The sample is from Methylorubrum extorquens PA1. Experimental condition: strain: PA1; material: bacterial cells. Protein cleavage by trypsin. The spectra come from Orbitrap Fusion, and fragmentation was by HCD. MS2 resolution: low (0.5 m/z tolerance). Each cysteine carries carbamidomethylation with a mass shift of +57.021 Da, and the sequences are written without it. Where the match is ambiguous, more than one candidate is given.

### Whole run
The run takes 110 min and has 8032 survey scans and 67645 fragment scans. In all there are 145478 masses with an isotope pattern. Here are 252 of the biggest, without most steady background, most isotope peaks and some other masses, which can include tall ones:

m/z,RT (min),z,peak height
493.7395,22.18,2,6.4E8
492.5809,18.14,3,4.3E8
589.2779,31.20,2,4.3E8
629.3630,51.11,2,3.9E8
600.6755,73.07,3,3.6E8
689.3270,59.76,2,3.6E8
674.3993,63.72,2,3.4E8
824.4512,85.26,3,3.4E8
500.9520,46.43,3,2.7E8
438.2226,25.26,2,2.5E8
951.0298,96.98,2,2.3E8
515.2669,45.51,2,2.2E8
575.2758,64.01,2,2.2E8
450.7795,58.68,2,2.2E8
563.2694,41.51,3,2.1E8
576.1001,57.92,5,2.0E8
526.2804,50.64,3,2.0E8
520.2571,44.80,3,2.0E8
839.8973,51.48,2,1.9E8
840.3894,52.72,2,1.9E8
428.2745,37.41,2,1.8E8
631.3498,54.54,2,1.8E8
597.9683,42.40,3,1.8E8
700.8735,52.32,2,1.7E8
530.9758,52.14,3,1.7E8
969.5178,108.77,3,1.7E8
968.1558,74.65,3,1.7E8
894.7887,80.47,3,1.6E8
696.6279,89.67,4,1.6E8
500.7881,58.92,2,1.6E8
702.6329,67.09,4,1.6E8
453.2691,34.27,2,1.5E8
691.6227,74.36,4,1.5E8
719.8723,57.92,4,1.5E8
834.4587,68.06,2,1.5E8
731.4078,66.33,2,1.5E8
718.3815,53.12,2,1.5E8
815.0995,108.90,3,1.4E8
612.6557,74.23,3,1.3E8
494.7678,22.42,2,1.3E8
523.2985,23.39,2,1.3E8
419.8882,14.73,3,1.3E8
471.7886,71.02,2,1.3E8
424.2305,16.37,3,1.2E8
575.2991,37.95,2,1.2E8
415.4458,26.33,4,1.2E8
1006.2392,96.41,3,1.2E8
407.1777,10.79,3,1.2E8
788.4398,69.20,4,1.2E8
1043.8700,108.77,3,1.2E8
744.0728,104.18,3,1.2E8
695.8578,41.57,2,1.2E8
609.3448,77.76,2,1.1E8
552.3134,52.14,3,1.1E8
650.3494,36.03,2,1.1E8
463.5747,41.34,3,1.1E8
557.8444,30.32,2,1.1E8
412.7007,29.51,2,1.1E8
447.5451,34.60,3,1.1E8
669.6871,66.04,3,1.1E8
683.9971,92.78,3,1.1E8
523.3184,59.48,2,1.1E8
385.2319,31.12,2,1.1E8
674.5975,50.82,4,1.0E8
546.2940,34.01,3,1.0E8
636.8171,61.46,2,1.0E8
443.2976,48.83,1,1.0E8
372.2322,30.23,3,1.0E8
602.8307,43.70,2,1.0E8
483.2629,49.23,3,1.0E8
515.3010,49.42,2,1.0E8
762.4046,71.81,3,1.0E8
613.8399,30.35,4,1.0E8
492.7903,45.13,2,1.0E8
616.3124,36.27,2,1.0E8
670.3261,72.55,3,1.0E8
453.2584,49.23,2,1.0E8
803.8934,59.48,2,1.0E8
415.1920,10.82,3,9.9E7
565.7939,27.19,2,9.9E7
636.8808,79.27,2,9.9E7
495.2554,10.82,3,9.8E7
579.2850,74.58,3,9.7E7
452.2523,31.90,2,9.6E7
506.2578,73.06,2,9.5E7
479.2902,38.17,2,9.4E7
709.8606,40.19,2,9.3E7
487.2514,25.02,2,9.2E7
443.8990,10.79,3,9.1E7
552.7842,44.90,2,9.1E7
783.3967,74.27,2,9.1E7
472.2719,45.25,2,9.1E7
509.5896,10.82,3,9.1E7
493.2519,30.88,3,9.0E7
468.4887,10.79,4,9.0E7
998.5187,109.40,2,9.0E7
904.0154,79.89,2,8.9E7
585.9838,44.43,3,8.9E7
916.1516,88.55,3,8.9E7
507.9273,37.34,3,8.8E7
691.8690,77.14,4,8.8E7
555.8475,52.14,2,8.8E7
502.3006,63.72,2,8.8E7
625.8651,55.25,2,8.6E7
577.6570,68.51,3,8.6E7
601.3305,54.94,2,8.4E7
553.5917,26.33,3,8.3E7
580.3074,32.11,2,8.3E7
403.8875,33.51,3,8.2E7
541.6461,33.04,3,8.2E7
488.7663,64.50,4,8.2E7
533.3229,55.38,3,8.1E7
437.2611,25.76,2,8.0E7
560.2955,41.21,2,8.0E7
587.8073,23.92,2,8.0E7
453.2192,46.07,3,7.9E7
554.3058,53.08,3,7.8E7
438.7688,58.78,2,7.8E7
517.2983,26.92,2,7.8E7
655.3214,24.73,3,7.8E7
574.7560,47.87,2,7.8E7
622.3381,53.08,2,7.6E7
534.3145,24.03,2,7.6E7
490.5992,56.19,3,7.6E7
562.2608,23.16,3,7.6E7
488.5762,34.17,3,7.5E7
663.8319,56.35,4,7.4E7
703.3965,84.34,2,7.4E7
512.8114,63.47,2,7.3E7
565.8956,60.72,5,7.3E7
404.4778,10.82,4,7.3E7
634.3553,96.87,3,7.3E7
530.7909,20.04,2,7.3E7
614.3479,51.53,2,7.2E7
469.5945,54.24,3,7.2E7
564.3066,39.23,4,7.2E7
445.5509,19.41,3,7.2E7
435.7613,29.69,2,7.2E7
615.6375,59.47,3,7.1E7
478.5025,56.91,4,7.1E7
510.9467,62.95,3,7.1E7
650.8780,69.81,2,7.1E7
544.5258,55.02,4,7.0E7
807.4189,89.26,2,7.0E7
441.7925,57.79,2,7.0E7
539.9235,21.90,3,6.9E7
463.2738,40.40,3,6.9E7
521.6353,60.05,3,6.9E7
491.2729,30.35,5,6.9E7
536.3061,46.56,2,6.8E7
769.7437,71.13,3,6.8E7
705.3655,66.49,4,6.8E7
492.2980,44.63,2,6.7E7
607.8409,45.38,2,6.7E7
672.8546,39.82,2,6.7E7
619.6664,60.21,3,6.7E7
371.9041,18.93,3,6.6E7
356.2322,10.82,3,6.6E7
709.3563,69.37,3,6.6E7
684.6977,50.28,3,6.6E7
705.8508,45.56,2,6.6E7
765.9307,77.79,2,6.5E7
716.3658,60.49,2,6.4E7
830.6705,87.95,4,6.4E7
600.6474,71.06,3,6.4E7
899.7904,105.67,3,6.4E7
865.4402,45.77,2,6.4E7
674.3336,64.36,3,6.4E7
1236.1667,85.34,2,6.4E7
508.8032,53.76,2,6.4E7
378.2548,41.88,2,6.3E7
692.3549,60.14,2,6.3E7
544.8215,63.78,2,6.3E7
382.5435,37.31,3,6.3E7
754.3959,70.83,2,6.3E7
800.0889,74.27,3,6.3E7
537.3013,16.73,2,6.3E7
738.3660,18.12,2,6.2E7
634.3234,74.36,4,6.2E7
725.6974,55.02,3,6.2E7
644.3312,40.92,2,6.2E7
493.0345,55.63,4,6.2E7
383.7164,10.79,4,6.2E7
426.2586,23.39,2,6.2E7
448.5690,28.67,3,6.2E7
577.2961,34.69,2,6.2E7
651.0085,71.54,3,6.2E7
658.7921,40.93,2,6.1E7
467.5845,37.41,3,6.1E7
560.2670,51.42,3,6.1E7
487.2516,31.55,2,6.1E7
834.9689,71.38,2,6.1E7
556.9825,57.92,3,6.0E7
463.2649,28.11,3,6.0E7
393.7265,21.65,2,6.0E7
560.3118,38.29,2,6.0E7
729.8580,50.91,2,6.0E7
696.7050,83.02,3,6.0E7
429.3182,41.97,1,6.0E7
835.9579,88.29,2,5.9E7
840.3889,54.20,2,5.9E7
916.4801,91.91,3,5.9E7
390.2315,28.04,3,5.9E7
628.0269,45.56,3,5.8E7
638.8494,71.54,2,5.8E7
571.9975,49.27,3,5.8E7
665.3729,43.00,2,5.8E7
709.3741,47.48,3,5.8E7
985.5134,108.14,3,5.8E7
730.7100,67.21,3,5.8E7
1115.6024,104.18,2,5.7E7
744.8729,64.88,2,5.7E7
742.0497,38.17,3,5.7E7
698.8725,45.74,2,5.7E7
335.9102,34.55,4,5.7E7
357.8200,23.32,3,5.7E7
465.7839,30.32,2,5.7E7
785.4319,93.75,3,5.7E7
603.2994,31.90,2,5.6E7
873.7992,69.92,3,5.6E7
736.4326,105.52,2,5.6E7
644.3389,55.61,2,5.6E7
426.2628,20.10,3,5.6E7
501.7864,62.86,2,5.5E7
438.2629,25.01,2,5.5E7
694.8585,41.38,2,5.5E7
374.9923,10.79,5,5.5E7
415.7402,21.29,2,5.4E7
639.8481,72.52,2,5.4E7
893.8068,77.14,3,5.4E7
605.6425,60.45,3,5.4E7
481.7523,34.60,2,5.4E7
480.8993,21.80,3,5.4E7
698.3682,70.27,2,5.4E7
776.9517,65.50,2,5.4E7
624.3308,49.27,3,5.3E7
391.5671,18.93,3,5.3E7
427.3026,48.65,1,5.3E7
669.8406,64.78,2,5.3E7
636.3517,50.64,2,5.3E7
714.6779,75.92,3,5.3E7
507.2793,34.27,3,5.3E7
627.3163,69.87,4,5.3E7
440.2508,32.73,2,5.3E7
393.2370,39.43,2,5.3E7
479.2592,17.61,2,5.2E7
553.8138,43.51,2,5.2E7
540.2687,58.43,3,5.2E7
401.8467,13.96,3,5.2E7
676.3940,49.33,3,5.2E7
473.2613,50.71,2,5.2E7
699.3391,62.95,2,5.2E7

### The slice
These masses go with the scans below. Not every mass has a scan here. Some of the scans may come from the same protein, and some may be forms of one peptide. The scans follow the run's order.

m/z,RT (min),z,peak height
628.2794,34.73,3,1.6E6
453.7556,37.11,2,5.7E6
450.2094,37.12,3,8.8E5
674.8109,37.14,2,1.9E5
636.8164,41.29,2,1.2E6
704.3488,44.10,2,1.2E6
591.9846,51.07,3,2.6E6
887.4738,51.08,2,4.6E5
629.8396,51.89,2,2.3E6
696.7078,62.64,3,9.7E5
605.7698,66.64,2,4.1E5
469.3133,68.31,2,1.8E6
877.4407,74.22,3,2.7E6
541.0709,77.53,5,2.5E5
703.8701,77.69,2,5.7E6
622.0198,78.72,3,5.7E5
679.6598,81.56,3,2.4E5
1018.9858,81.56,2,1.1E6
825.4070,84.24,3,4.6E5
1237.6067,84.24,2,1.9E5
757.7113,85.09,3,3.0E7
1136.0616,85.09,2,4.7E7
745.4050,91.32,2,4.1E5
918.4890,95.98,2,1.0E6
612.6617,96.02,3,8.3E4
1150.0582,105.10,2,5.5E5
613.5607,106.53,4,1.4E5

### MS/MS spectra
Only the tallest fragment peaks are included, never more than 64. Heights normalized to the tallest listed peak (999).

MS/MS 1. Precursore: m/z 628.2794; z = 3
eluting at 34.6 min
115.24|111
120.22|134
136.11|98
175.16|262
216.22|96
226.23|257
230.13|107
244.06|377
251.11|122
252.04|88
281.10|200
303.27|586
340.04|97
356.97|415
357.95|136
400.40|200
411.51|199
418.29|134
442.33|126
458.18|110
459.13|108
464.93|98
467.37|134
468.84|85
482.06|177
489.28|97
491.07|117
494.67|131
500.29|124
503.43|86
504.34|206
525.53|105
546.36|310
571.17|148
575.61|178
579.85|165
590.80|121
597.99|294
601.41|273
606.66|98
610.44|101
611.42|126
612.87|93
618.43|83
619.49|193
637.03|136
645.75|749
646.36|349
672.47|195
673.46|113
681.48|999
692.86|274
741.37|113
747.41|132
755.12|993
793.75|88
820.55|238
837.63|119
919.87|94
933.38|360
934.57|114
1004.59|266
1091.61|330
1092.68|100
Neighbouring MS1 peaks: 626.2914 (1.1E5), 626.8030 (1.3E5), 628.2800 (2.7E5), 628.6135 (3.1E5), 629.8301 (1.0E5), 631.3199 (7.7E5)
Putative IDs: {"ENMFAAQSAGEEAEDKR": "99%"}
Source protein: Threonine--tRNA ligase (thrS, A0A2N9AS65, Methylorubrum extorquens)
Peak annotations: 175.16 [y1 +R]; 303.27 [y2 +K]; 418.29 [y3 +D]; 618.43 [y5 +AE]; 747.41 [y6 +E]; 933.38 [y8 +GE]; 467.37 [y8 2+]; 1004.59 [y9 +A]; 1091.61 [y10 +S]; 546.36 [y10 2+]; 610.44 [y11 2+ +Q]; 645.75 [y12 2+ +A]; 681.48 [y13 2+ +A]; 755.12 [y14 2+ +F]; 820.55 [y15 2+ +M]; 244.06 [b2 +EN]; 216.22 [a2]; 504.34 [b10 2+ or b4-H2O]; 601.41 [y5-NH3 or y11-H2O 2+]; 120.22 [imm(F)]; 934.57 [y8 M+1]; 1092.68 [y10 M+1]

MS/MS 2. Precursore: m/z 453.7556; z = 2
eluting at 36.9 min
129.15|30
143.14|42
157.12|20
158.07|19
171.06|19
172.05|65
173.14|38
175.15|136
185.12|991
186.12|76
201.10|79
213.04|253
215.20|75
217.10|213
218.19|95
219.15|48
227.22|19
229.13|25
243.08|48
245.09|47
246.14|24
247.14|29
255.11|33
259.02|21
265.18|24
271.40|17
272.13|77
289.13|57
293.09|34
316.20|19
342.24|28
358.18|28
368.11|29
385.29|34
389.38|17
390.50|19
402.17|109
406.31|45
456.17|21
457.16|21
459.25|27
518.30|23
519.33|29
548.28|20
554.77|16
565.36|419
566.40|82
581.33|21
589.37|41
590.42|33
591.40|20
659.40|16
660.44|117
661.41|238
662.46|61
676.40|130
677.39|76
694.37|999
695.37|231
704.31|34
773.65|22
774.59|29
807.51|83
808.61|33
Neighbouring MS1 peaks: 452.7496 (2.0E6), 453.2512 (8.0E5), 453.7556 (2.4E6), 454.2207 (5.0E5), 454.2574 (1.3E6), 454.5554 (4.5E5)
Putative IDs: {"VIEYLNR": "99%"}
Source protein: Bacterioferritin (bfr, A0A1S1P7U4, Methylorubrum extorquens)
Peak annotations: 175.15 [y1 +R]; 289.13 [y2 +N]; 402.17 [y3 +L]; 565.36 [y4 +Y]; 694.37 [y5 +E]; 807.51 [y6 +I]; 213.04 [b2 +VI]; 342.24 [b3 +E]; 157.12 [y1-H2O]; 272.13 [y2-NH3]; 385.29 [y3-NH3]; 676.40 [y5-H2O]; 185.12 [a2]; 566.40 [y4 M+1]; 695.37 [y5 M+1]; 808.61 [y6 M+1]

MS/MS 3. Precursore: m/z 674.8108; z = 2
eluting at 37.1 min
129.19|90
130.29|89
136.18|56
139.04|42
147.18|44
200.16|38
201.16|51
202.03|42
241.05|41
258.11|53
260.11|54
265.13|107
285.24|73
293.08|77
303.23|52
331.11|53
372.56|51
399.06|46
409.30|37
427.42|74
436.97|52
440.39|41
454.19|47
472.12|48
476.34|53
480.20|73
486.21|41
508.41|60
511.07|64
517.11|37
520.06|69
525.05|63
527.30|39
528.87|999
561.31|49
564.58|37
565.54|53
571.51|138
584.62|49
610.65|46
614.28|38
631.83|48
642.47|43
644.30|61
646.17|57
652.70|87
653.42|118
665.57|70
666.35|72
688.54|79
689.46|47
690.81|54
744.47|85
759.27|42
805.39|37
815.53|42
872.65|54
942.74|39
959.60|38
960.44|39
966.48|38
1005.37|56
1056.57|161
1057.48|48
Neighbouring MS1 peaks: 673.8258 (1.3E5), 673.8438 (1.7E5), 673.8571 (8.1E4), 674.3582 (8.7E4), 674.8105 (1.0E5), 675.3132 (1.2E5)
Putative IDs: {"YEPSGAMHGLMR": "99%"}
Source protein: Threonine--tRNA ligase (thrS, A0A2N9AS65, Methylorubrum extorquens)
Peak annotations: 476.34 [y4]; 744.47 [y6 +MH]; 815.53 [y7 +A]; 959.60 [y9 +SG]; 1056.57 [y10 +P]; 528.87 [y10 2+]; 293.08 [b2 +YE]; 265.13 [a2]; 1057.48 [y10 M+1]

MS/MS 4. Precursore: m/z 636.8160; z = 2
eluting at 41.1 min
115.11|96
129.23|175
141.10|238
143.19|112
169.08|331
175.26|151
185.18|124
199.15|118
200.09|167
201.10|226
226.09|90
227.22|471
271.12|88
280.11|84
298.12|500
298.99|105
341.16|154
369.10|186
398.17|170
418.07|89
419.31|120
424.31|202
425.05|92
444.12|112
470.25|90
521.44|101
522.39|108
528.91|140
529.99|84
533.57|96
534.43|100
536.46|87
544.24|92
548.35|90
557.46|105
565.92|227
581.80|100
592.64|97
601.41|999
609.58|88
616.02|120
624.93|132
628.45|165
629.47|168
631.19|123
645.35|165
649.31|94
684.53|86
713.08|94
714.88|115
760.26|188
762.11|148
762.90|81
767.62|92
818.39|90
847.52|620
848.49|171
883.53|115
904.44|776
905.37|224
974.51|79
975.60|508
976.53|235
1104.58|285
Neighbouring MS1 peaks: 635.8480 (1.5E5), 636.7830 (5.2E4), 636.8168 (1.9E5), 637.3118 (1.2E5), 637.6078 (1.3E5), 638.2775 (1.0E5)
Putative IDs: {"APEAGPTTELMR": "99%"}
Source protein: SAM-dependent methyltransferase (BK022_17430, A0A1S1P4Z0, Methylorubrum extorquens)
Peak annotations: 175.26 [y1 +R]; 419.31 [y3 +LM]; 548.35 [y4 +E]; 649.31 [y5 +T]; 847.52 [y7 +PT]; 424.31 [y7 2+]; 904.44 [y8 +G]; 975.60 [y9 +A]; 1104.58 [y10 +E]; 601.41 [y11 2+ +P]; 169.08 [b2 +AP]; 298.12 [b3 +E]; 369.10 [b4 +A]; 280.11 [b3-H2O]; 141.10 [a2]; 341.16 [a4]; 398.17 [a5]; 848.49 [y7 M+1]; 905.37 [y8 M+1]; 976.53 [y9 M+1]

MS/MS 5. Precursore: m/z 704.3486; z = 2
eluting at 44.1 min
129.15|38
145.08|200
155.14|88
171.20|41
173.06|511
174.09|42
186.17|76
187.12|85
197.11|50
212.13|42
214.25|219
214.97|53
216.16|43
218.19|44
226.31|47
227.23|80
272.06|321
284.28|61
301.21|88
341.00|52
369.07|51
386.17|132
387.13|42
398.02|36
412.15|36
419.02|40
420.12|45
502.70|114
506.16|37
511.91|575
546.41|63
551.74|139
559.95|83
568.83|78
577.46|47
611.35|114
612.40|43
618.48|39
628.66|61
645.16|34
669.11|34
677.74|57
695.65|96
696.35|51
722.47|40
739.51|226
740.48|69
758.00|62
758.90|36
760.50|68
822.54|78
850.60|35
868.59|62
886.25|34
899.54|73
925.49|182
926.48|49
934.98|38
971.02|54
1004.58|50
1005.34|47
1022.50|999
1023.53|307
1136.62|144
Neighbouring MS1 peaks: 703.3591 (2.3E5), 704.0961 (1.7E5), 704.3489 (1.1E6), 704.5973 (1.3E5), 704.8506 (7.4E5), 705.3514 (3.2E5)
Putative IDs: {"TAVNPGEGAFYGPK": "99%"}
Source protein: Threonine--tRNA ligase (thrS, A0A2N9AS65, Methylorubrum extorquens)
Peak annotations: 301.21 [y3 +GPK]; 611.35 [y5 +FY]; 739.51 [y7 +GA]; 925.49 [y9 +GE]; 1022.50 [y10 +P]; 511.91 [y10 2+]; 1136.62 [y11 +N]; 568.83 [y11 2+]; 618.48 [y12 2+ +V]; 173.06 [b2 +TA]; 272.06 [b3 +V]; 386.17 [b4 +N]; 129.15 [y1-H2O]; 227.23 [y2-NH3]; 1004.58 [y10-H2O]; 502.70 [y10-H2O 2+]; 559.95 [y11-H2O 2+]; 155.14 [b2-H2O]; 145.08 [a2]; 695.65 [prec-H2O 2+]; 387.13 [b4 M+1]; 612.40 [y5 M+1]; 740.48 [y7 M+1]; 1023.53 [y10 M+1]

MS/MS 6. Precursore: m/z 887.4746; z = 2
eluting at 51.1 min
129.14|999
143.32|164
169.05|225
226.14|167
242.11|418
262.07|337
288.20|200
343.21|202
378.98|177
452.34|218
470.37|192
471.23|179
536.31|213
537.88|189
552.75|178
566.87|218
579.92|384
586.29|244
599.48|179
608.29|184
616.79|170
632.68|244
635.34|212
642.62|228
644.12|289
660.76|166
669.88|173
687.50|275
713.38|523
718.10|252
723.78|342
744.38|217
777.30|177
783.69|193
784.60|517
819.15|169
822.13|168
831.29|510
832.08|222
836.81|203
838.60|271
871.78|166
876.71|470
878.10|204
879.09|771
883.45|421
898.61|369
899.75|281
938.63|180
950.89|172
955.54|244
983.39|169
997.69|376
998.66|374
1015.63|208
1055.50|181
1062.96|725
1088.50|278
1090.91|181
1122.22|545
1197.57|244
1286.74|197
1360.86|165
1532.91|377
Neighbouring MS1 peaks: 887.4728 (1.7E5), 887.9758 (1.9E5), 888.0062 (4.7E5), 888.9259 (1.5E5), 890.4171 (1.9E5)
Putative IDs: {"LKGDYAEVNAPQILDK": "99%"}
Source protein: Threonine--tRNA ligase (thrS, A0A2N9AS65, Methylorubrum extorquens)
Peak annotations: 262.07 [y2 +DK]; 713.38 [y6]; 784.60 [y7 +A]; 898.61 [y8 +N]; 997.69 [y9 +V]; 1197.57 [y11 +AE]; 1360.86 [y12 +Y]; 1532.91 [y14 +GD]; 831.29 [y15 2+ +K]; 242.11 [b2 +LK]; 777.30 [b7]; 876.71 [b8 +V]; 579.92 [b11 2+ +NAP]; 1286.74 [b12 +Q]; 644.12 [b12 2+]; 129.14 [y1-H2O]; 470.37 [y4-H2O]; 599.48 [y5-NH3 or y11 2+]

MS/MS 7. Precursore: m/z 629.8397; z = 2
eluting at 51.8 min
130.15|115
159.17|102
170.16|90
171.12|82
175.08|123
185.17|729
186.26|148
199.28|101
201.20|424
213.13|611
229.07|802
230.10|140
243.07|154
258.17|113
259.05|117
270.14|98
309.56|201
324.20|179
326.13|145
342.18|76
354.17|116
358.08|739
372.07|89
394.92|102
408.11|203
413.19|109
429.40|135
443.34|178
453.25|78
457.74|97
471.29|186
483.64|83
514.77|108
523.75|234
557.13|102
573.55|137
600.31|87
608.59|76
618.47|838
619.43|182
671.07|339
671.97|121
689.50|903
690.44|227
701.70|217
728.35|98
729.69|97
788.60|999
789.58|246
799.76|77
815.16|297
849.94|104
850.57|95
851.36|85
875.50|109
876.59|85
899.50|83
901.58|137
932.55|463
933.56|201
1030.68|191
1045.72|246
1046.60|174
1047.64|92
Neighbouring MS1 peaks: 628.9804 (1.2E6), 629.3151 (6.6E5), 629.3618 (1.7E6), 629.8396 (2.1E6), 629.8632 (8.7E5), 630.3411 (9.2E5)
Putative IDs: {"VEEIVAPLCTK": "99%"}
Source protein: SAM-dependent methyltransferase (BK022_17430, A0A1S1P4Z0, Methylorubrum extorquens)
Peak annotations: 408.11 [y3 +CTK]; 618.47 [y5 +PL]; 689.50 [y6 +A]; 788.60 [y7 +V]; 394.92 [y7 2+]; 901.58 [y8 +I]; 1030.68 [y9 +E]; 229.07 [b2 +VE]; 358.08 [b3 +E]; 471.29 [b4 +I]; 130.15 [y1-NH3]; 453.25 [b4-H2O]; 201.20 [a2]; 443.34 [a4]; 619.43 [y5 M+1]; 690.44 [y6 M+1]; 789.58 [y7 M+1]

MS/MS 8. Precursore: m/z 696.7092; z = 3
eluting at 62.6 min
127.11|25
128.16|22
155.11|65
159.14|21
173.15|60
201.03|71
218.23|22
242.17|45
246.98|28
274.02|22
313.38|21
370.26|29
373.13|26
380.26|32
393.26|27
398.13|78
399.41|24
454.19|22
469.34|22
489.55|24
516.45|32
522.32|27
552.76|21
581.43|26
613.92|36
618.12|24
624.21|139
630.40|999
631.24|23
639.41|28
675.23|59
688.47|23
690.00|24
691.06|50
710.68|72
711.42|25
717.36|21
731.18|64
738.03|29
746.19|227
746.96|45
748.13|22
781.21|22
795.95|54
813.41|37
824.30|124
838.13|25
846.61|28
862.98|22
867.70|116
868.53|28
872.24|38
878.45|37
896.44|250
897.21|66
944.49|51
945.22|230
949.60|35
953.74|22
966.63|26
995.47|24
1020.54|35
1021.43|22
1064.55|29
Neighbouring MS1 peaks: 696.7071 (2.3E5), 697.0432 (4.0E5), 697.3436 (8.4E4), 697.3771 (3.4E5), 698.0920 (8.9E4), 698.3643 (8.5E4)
Putative IDs: {"VTPGSGVAAASSYLRENPLAK": "99%"}
Source protein: Serine--glyoxylate aminotransferase (KEC54_10185, A0AAX3WMZ9, Methylorubrum extorquens)
Peak annotations: 218.23 [y2 +AK]; 639.41 [y11 2+]; 746.19 [y14 2+ +AAA]; 824.30 [y16 2+ +GV]; 867.70 [y17 2+ +S]; 896.44 [y18 2+ +G]; 944.49 [y19 2+ +P]; 624.21 [y19-H2O 3+]; 173.15 [a2]; 630.40 [y19 3+ or y11-H2O 2+]

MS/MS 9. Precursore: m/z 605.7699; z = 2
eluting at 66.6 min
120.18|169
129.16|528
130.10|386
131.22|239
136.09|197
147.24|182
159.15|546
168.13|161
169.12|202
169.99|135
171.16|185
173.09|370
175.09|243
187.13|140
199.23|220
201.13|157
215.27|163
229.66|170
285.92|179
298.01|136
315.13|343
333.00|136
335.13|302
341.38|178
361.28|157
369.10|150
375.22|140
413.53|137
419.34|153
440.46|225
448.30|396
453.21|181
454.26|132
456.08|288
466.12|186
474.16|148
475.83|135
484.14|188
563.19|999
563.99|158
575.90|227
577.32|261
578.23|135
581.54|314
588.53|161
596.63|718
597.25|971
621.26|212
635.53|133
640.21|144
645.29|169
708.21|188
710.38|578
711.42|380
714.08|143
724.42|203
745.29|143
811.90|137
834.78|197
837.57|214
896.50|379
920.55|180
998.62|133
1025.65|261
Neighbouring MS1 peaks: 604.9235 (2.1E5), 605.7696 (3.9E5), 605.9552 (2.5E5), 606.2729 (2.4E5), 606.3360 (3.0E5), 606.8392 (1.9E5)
Putative IDs: {"QGEWFDLCR": "99%"}
Source protein: Threonine--tRNA ligase (thrS, A0A2N9AS65, Methylorubrum extorquens)
Peak annotations: 175.09 [y1 +R]; 335.13 [y2 +C]; 448.30 [y3 +L]; 563.19 [y4 +D]; 710.38 [y5 +F]; 896.50 [y6 +W]; 315.13 [b3 +QGE]; 168.13 [b2-H2O]; 169.12 [b2-NH3]; 484.14 [b4-NH3]; 745.29 [b6-H2O]; 597.25 [prec-H2O 2+]; 120.18 [imm(F)]; 159.15 [imm(W)]

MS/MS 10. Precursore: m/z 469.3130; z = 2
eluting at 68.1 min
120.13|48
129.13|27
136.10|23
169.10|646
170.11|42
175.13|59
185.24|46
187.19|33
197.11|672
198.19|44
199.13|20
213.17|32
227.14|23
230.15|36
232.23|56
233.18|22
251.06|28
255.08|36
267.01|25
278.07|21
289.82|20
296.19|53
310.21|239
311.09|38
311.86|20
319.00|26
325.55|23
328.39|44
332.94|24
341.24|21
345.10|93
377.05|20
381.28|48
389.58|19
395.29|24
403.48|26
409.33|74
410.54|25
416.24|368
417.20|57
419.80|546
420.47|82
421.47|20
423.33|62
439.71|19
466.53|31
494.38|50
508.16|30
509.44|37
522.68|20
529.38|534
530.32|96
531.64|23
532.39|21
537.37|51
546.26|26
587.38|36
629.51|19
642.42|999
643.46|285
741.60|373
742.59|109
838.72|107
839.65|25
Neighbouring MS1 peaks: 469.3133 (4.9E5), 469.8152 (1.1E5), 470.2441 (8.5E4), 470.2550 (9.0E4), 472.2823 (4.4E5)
Putative IDs: {"VPVLLALGR": "99%"}
Source protein: Threonine--tRNA ligase (thrS, A0A2N9AS65, Methylorubrum extorquens)
Peak annotations: 175.13 [y1 +R]; 232.23 [y2 +G]; 345.10 [y3 +L]; 416.24 [y4 +A]; 529.38 [y5 +L]; 642.42 [y6 +L]; 741.60 [y7 +V]; 838.72 [y8 +P]; 419.80 [y8 2+]; 197.11 [b2 +VP]; 296.19 [b3 +V]; 409.33 [b4 +L]; 169.10 [a2]; 381.28 [a4]; 494.38 [a5]; 417.20 [y4 M+1]; 530.32 [y5 M+1]; 643.46 [y6 M+1]; 742.59 [y7 M+1]; 839.65 [y8 M+1]

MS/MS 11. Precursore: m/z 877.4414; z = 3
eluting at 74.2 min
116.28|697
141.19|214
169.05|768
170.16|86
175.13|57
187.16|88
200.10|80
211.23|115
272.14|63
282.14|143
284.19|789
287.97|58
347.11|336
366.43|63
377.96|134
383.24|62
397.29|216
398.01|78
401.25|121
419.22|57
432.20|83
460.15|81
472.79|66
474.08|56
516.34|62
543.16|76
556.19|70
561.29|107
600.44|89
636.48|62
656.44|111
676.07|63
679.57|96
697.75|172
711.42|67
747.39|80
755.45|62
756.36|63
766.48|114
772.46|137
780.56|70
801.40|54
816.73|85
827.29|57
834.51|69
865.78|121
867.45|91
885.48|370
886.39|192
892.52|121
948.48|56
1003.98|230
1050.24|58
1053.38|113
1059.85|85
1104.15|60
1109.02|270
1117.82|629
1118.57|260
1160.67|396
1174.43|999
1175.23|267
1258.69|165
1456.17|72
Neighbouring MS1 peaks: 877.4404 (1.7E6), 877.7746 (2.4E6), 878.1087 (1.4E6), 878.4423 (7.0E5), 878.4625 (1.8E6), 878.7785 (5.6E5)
Putative IDs: {"RADAAAESLPSTDAVLDGQHVELPAP": "90%"}
Source protein: Threonine--tRNA ligase (thrS, A0A2N9AS65, Methylorubrum extorquens)
Peak annotations: 116.28 [y1 +P]; 187.16 [y2 +A]; 284.19 [y3 +P]; 397.29 [y4 +L]; 556.19 [b6]; 885.48 [b9 +ESL]; 1053.38 [b21 2+]; 1117.82 [b22 2+ +E]; 1174.43 [b23 2+ +L]; 169.05 [y2-H2O]; 211.23 [b2-NH3]; 755.45 [b8-NH3]; 867.45 [b9-H2O]; 200.10 [a2]; 772.46 [b8 or y15-H2O 2+]; 886.39 [b9 M+1]

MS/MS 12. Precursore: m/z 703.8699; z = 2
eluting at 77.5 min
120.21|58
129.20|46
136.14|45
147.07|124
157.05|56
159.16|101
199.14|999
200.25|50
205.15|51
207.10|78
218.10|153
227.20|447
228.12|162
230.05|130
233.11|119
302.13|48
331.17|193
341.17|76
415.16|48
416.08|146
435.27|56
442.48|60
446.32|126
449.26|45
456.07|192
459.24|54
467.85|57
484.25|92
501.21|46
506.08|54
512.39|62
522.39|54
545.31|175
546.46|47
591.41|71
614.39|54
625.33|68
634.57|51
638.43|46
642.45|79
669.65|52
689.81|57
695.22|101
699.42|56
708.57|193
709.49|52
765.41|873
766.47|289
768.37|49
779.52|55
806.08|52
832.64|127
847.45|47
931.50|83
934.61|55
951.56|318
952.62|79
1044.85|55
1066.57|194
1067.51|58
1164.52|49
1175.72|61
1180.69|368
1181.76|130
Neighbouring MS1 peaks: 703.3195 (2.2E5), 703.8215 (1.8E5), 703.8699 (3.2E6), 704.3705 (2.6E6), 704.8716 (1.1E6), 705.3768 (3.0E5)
Putative IDs: {"LLNDWGYVDLAK": "99%"}
Source protein: Bacterioferritin (bfr, A0A1S1P7U4, Methylorubrum extorquens)
Peak annotations: 147.07 [y1 +K]; 218.10 [y2 +A]; 331.17 [y3 +L]; 446.32 [y4 +D]; 545.31 [y5 +V]; 708.57 [y6 +Y]; 765.41 [y7 +G]; 951.56 [y8 +W]; 1066.57 [y9 +D]; 1180.69 [y10 +N]; 227.20 [b2 +LL]; 341.17 [b3 +N]; 456.07 [b4 +D]; 642.45 [b5 +W]; 699.42 [b6 +G]; 129.20 [y1-H2O]; 934.61 [y8-NH3]; 625.33 [b5-NH3]; 199.14 [a2]; 614.39 [a5]; 695.22 [prec-H2O 2+]; 136.14 [imm(Y)]; 159.16 [imm(W)]; 546.46 [y5 M+1]; 709.49 [y6 M+1]; 766.47 [y7 M+1]; 952.62 [y8 M+1]; 1067.51 [y9 M+1]; 1181.76 [y10 M+1]

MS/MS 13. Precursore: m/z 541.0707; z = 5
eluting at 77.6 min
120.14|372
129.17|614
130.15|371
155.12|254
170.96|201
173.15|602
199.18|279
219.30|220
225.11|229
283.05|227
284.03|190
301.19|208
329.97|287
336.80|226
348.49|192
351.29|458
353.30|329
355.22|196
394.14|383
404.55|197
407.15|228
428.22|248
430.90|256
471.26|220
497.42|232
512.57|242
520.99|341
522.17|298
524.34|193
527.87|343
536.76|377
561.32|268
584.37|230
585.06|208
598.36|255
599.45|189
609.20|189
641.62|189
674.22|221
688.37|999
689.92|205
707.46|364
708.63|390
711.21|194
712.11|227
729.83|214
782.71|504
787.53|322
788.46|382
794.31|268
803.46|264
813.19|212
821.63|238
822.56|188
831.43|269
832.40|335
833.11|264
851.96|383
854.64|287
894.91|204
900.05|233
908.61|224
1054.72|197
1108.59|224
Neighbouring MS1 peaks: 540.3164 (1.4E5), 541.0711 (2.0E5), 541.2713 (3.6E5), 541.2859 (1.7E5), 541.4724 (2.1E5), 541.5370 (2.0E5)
Putative IDs: {"LGKEMDLFHFQEEGPGVVFWHAK": "99%"}
Source protein: Threonine--tRNA ligase (thrS, A0A2N9AS65, Methylorubrum extorquens)
Peak annotations: 355.22 [y3 +HAK]; 688.37 [y5 +FW]; 520.99 [y9 2+]; 428.22 [b4]; 536.76 [b9 2+]; 831.43 [b14 2+]; 908.61 [b16 2+ +PG]; 129.17 [y1-H2O]; 524.34 [y4-NH3]; 394.14 [b7 2+ or y6 2+]; 674.22 [b11 2+ or b6]; 787.53 [y6 or b7]; 120.14 [imm(F)]

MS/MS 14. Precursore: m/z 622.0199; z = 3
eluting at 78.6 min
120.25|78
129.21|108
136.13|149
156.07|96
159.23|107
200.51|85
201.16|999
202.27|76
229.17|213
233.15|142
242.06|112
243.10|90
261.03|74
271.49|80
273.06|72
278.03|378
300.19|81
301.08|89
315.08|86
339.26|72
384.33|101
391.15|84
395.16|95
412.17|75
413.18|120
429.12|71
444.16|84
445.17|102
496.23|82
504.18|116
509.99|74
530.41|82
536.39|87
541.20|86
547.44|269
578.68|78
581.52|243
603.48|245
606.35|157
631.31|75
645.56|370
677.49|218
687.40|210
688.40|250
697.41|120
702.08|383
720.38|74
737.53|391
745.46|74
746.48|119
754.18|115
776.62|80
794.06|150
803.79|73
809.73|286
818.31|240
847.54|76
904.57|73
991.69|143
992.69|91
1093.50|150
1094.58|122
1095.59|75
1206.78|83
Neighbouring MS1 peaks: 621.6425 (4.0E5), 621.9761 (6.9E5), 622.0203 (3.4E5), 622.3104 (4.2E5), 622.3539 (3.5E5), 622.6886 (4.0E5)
Putative IDs: {"YNLALGAGLSQVAGKVFR": "99%"}
Source protein: Serine--glyoxylate aminotransferase (KEC54_10185, A0AAX3WMZ9, Methylorubrum extorquens)
Peak annotations: 606.35 [y5]; 677.49 [y6 +A]; 339.26 [y6 2+]; 776.62 [y7 +V]; 904.57 [y8 +Q]; 991.69 [y9 +S]; 496.23 [y9 2+]; 581.52 [y11 2+ +GL]; 645.56 [y13 2+ +GA]; 702.08 [y14 2+ +L]; 737.53 [y15 2+ +A]; 794.06 [y16 2+ +L]; 278.03 [b2 +YN]; 391.15 [b3 +L]; 261.03 [b2-NH3]; 444.16 [b4-H2O]; 445.17 [b4-NH3]; 120.25 [imm(F)]; 136.13 [imm(Y)]; 992.69 [y9 M+1]

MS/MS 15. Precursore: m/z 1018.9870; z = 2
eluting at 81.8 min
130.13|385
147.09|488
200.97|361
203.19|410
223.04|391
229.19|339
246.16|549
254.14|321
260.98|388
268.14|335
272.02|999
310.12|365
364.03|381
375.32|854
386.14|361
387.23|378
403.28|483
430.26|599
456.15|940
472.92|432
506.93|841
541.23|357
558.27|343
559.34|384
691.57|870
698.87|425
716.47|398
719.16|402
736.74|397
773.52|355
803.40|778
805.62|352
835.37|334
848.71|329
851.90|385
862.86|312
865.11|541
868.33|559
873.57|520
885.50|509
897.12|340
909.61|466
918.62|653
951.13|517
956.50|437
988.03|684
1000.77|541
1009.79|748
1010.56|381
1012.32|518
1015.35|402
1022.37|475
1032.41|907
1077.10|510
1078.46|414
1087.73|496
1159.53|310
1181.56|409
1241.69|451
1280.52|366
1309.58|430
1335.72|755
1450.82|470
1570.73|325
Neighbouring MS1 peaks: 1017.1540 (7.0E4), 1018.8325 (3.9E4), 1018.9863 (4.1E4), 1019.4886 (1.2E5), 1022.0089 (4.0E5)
Putative IDs: {"TVAMALDGTVCDLDDTIAR": "99%"}
Source protein: Threonine--tRNA ligase (thrS, A0A2N9AS65, Methylorubrum extorquens)
Peak annotations: 246.16 [y2 +AR]; 803.40 [y7]; 918.62 [y8 +D]; 1078.46 [y9 +C]; 1335.72 [y12 +GTV]; 1450.82 [y13 +D]; 200.97 [b2 +TV]; 272.02 [b3 +A]; 403.28 [b4 +M]; 254.14 [b3-H2O]; 1009.79 [prec-H2O 2+]

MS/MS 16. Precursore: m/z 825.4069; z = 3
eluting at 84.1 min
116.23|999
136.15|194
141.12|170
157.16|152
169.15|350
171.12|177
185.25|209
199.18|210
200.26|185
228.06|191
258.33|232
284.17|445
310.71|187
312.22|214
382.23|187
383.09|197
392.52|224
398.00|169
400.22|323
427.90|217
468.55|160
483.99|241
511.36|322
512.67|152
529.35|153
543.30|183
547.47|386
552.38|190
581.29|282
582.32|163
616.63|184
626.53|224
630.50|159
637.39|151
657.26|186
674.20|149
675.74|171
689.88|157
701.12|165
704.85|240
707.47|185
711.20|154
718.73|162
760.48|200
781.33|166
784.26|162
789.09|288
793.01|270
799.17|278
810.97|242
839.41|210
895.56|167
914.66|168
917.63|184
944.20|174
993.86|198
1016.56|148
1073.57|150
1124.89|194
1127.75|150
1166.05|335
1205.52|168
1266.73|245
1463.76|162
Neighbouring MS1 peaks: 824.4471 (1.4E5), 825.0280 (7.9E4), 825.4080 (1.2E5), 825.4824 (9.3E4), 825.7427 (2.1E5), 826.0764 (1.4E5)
Against scan 11, the neutral mass is about 156.10 Da lighter. Shared peaks include scan 11's y1 and y3. Shifted by that mass: scan 11's b6 to 400.22 (b5 here).
Putative IDs: {"ADAAAESLPSTDAVLDGQHVELPAP": "90%"}
Source protein: Threonine--tRNA ligase (thrS, A0A2N9AS65, Methylorubrum extorquens)
Peak annotations: 116.23 [y1 +P]; 284.17 [y3 +PA]; 781.33 [y15 2+]; 1073.57 [y21 2+]; 258.33 [b3 +ADA]; 400.22 [b5 +AA]; 529.35 [b6 +E]; 793.01 [b17 2+]; 511.36 [b6-H2O]; 895.56 [b10-H2O]; 169.15 [y2-H2O or b2-H2O]

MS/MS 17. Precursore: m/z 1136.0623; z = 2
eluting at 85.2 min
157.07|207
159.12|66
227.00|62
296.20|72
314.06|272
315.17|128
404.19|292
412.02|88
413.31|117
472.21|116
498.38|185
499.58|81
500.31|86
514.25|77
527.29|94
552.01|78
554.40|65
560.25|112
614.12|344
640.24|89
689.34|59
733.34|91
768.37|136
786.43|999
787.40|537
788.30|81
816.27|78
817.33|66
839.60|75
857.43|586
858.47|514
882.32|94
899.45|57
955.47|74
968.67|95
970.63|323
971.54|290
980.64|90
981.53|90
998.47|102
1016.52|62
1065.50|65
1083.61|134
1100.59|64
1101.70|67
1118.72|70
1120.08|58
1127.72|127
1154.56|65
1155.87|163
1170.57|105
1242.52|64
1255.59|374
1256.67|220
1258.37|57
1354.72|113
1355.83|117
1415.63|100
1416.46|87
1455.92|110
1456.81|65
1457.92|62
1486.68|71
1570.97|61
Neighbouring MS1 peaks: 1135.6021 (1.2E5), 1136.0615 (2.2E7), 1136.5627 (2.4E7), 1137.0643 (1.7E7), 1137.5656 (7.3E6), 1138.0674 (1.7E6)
Putative IDs: {"SPEWNSDTVTAILAPEGVDAAK": "99%"}
Source protein: Serine--glyoxylate aminotransferase (KEC54_10185, A0AAX3WMZ9, Methylorubrum extorquens)
Peak annotations: 404.19 [y4]; 560.25 [y6 +GV]; 689.34 [y7 +E]; 786.43 [y8 +P]; 857.43 [y9 +A]; 970.63 [y10 +L]; 1083.61 [y11 +I]; 1154.56 [y12 +A]; 1255.59 [y13 +T]; 1354.72 [y14 +V]; 1455.92 [y15 +T]; 1570.97 [y16 +D]; 314.06 [b3 +SPE]; 500.31 [b4 +W]; 614.12 [b5 +N]; 816.27 [b7 +SD]; 1016.52 [b9 +TV]; 768.37 [y8-H2O]; 1065.50 [y11-H2O]; 296.20 [b3-H2O]; 899.45 [b8-H2O]; 998.47 [b9-H2O]; 1100.59 [b10-NH3]; 1170.57 [b11-H2O]; 157.07 [a2]; 472.21 [a4]; 159.12 [imm(W)]; 787.40 [y8 M+1]; 1256.67 [y13 M+1]; 1355.83 [y14 M+1]; 1456.81 [y15 M+1]

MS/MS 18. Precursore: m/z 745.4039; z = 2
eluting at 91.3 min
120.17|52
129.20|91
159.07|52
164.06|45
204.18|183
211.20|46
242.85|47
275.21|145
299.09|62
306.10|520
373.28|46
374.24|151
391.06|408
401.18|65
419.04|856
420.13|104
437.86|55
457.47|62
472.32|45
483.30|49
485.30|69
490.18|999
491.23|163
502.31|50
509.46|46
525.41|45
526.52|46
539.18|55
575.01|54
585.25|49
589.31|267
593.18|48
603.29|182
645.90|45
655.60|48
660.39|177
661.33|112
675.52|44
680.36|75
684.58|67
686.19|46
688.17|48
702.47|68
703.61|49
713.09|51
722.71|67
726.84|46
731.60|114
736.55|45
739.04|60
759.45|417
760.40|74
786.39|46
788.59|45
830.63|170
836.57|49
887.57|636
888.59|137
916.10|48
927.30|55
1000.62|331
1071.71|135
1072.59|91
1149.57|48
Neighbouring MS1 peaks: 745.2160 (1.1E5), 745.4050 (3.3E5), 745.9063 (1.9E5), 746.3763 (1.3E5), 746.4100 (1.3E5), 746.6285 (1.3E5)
Putative IDs: {"(fo)-YNLALGAGLSQVAGK": "85%"}
Source protein: Serine--glyoxylate aminotransferase (KEC54_10185, A0AAX3WMZ9, Methylorubrum extorquens)
Peak annotations: 204.18 [y2 +GK]; 275.21 [y3 +A]; 374.24 [y4 +V]; 502.31 [y5 +Q]; 589.31 [y6 +S]; 702.47 [y7 +L]; 759.45 [y8 +G]; 830.63 [y9 +A]; 887.57 [y10 +G]; 1000.62 [y11 +L]; 1071.71 [y12 +A]; 306.10 [b2 +(fo)-YN]; 419.04 [b3 +L]; 490.18 [b4 +A]; 603.29 [b5 +L]; 660.39 [b6 +G]; 731.60 [b7 +A]; 129.20 [y1-H2O]; 485.30 [y5-NH3]; 401.18 [b3-H2O]; 472.32 [b4-H2O]; 585.25 [b5-H2O]; 164.06 [a1]; 391.06 [a3]; 736.55 [prec-H2O 2+]; 420.13 [b3 M+1]; 491.23 [b4 M+1]; 888.59 [y10 M+1]; 1072.59 [y12 M+1]

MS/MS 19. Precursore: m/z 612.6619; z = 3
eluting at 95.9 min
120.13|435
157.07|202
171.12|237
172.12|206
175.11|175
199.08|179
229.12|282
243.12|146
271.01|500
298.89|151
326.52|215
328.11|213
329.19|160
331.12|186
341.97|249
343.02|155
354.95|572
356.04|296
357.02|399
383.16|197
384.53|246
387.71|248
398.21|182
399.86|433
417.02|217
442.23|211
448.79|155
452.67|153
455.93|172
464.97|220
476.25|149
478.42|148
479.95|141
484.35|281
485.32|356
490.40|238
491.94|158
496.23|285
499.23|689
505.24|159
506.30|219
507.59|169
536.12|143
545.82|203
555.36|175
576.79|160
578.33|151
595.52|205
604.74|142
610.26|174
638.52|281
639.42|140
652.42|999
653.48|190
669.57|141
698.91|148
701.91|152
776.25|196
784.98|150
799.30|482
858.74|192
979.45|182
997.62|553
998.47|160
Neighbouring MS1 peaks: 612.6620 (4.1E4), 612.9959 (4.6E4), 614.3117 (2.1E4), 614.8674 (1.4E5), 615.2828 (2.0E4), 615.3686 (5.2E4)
Putative IDs: {"NGVEVVGLAPTFPGGFFK": "90%"}
Source protein: SAM-dependent methyltransferase (BK022_17430, A0A1S1P4Z0, Methylorubrum extorquens)
Peak annotations: 555.36 [y5]; 652.42 [y6 +P]; 799.30 [y7 +F]; 997.62 [y9 +PT]; 669.57 [y13 2+]; 271.01 [b3 +NGV]; 383.16 [b4-NH3]; 243.12 [a3]; 499.23 [b5 or y9 2+]; 120.13 [imm(F)]; 653.48 [y6 M+1]; 998.47 [y9 M+1]

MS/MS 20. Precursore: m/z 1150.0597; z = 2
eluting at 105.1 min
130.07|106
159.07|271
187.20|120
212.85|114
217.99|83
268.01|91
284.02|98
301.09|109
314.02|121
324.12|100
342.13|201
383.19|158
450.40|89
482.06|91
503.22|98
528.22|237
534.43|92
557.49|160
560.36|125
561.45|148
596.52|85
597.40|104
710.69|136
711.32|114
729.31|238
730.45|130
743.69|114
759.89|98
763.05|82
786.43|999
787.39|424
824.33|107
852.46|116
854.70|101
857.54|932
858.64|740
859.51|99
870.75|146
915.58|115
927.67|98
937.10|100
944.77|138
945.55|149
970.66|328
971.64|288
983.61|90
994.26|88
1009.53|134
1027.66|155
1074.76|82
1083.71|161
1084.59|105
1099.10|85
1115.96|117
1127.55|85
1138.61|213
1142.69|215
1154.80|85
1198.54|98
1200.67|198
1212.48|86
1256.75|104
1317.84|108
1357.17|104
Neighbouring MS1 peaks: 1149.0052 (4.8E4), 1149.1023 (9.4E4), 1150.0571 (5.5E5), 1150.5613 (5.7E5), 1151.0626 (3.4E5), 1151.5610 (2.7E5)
Relative to scan 17, this peptide measures about 27.99 Da heavier. Recurring here: scan 17's y6, y8, y9, y10, y11 and y12. Moved by the same mass: that scan's b3 to 342.13, b4 to 528.22.
Putative IDs: {"(fo)-SPEWNSDTVTAILAPEGVDAAK": "90%"}
Source protein: Serine--glyoxylate aminotransferase (KEC54_10185, A0AAX3WMZ9, Methylorubrum extorquens)
Peak annotations: 503.22 [y5]; 560.36 [y6 +G]; 786.43 [y8 +PE]; 857.54 [y9 +A]; 970.66 [y10 +L]; 1083.71 [y11 +I]; 1154.80 [y12 +A]; 342.13 [b3 +(fo)-SPE]; 528.22 [b4 +W]; 729.31 [b6 +NS]; 945.55 [b8 +DT]; 324.12 [b3-H2O]; 711.32 [b6-H2O]; 1127.55 [b10-H2O]; 1198.54 [b11-H2O]; 159.07 [imm(W)]; 730.45 [b6 M+1]; 787.39 [y8 M+1]; 1084.59 [y11 M+1]

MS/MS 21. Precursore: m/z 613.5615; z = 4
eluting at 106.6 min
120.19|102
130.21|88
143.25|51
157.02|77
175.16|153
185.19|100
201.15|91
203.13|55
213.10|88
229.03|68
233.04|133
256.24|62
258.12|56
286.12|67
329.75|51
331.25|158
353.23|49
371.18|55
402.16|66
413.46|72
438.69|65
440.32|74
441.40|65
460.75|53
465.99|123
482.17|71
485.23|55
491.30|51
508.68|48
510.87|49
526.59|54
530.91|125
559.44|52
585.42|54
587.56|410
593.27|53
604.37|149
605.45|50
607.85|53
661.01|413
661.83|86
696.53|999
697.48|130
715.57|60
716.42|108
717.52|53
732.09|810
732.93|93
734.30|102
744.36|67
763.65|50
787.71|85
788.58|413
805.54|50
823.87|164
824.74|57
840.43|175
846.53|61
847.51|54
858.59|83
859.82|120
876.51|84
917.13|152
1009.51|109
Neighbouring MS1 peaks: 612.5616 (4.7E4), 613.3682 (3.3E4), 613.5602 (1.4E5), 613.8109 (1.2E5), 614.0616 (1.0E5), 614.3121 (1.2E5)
Putative IDs: {"TTTMALDAALAAFIEEATSPDRR": "99%"}
Source protein: Threonine--tRNA ligase (thrS, A0A2N9AS65, Methylorubrum extorquens)
Peak annotations: 175.16 [y1 +R]; 331.25 [y2 +R]; 587.56 [y10 2+]; 661.01 [y11 2+ +F]; 732.09 [y13 2+ +AA]; 788.58 [y14 2+ +L]; 823.87 [y15 2+ +A]; 859.82 [y16 2+ +A]; 917.13 [y17 2+ +D]; 1009.51 [y19 2+ +AL]; 203.13 [b2 +TT]; 734.30 [b7]; 805.54 [b8 +A]; 876.51 [b9 +A]; 185.19 [b2-H2O]; 286.12 [b3-H2O]; 716.42 [b7-H2O]; 530.91 [b11 2+ or y9 2+]; 696.53 [y12 2+ or b14 2+]; 120.19 [imm(F)]; 717.52 [b7-H2O M+1]

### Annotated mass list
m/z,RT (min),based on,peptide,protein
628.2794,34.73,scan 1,ENMFAAQSAGEEAEDKR,thrS
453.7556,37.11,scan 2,VIEYLNR,bfr
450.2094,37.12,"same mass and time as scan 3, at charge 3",YEPSGAMHGLMR,thrS
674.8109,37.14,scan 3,YEPSGAMHGLMR,thrS
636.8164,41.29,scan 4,APEAGPTTELMR,SAM-dependent methyltransferase (A0A1S1P4Z0)
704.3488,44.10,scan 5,TAVNPGEGAFYGPK,thrS
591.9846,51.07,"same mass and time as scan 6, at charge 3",LKGDYAEVNAPQILDK,thrS
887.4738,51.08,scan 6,LKGDYAEVNAPQILDK,thrS
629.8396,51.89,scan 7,VEEIVAPLCTK,SAM-dependent methyltransferase (A0A1S1P4Z0)
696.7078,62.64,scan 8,VTPGSGVAAASSYLRENPLAK,Serine--glyoxylate aminotransferase (A0AAX3WMZ9)
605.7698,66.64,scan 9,QGEWFDLCR,thrS
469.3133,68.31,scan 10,VPVLLALGR,thrS
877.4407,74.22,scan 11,RADAAAESLPSTDAVLDGQHVELPAP,thrS
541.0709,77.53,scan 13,LGKEMDLFHFQEEGPGVVFWHAK,thrS
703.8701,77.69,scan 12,LLNDWGYVDLAK,bfr
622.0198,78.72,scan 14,YNLALGAGLSQVAGKVFR,Serine--glyoxylate aminotransferase (A0AAX3WMZ9)
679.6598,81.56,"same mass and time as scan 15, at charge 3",TVAMALDGTVCDLDDTIAR,thrS
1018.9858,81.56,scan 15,TVAMALDGTVCDLDDTIAR,thrS
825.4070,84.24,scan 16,ADAAAESLPSTDAVLDGQHVELPAP,thrS
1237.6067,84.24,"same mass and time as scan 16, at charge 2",ADAAAESLPSTDAVLDGQHVELPAP,thrS
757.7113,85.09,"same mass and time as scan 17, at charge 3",SPEWNSDTVTAILAPEGVDAAK,Serine--glyoxylate aminotransferase (A0AAX3WMZ9)
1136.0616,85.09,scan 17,SPEWNSDTVTAILAPEGVDAAK,Serine--glyoxylate aminotransferase (A0AAX3WMZ9)
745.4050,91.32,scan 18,(fo)-YNLALGAGLSQVAGK,Serine--glyoxylate aminotransferase (A0AAX3WMZ9)
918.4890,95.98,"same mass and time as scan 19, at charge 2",NGVEVVGLAPTFPGGFFK,SAM-dependent methyltransferase (A0A1S1P4Z0)
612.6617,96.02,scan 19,NGVEVVGLAPTFPGGFFK,SAM-dependent methyltransferase (A0A1S1P4Z0)
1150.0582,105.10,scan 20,(fo)-SPEWNSDTVTAILAPEGVDAAK,Serine--glyoxylate aminotransferase (A0AAX3WMZ9)
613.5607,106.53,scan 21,TTTMALDAALAAFIEEATSPDRR,thrS

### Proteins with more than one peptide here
- Scans 1, 3, 5, 6, 9, 10, 11, 13, 15, 16 and 21: 11 peptides of Threonine--tRNA ligase (thrS, A0A2N9AS65, Methylorubrum extorquens). These scans cover residues 35-53, 174-182, 247-269, 285-300, 314-330, 369-380, 463-476, 601-609 and 627-675 of its 675 residues.
- Scans 2 and 12: 2 peptides of Bacterioferritin (bfr, A0A1S1P7U4, Methylorubrum extorquens). These scans cover residues 7-13 and 31-42 of its 165 residues.
- Scans 4, 7 and 19: 3 peptides of SAM-dependent methyltransferase (BK022_17430, A0A1S1P4Z0, Methylorubrum extorquens). These scans cover residues 6-17, 164-174 and 193-210 of its 218 residues.
- Scans 8, 14, 17, 18 and 20: 4 peptides of Serine--glyoxylate aminotransferase (KEC54_10185, A0AAX3WMZ9, Methylorubrum extorquens). These scans cover residues 304-325, 334-351 and 381-401 of its 402 residues.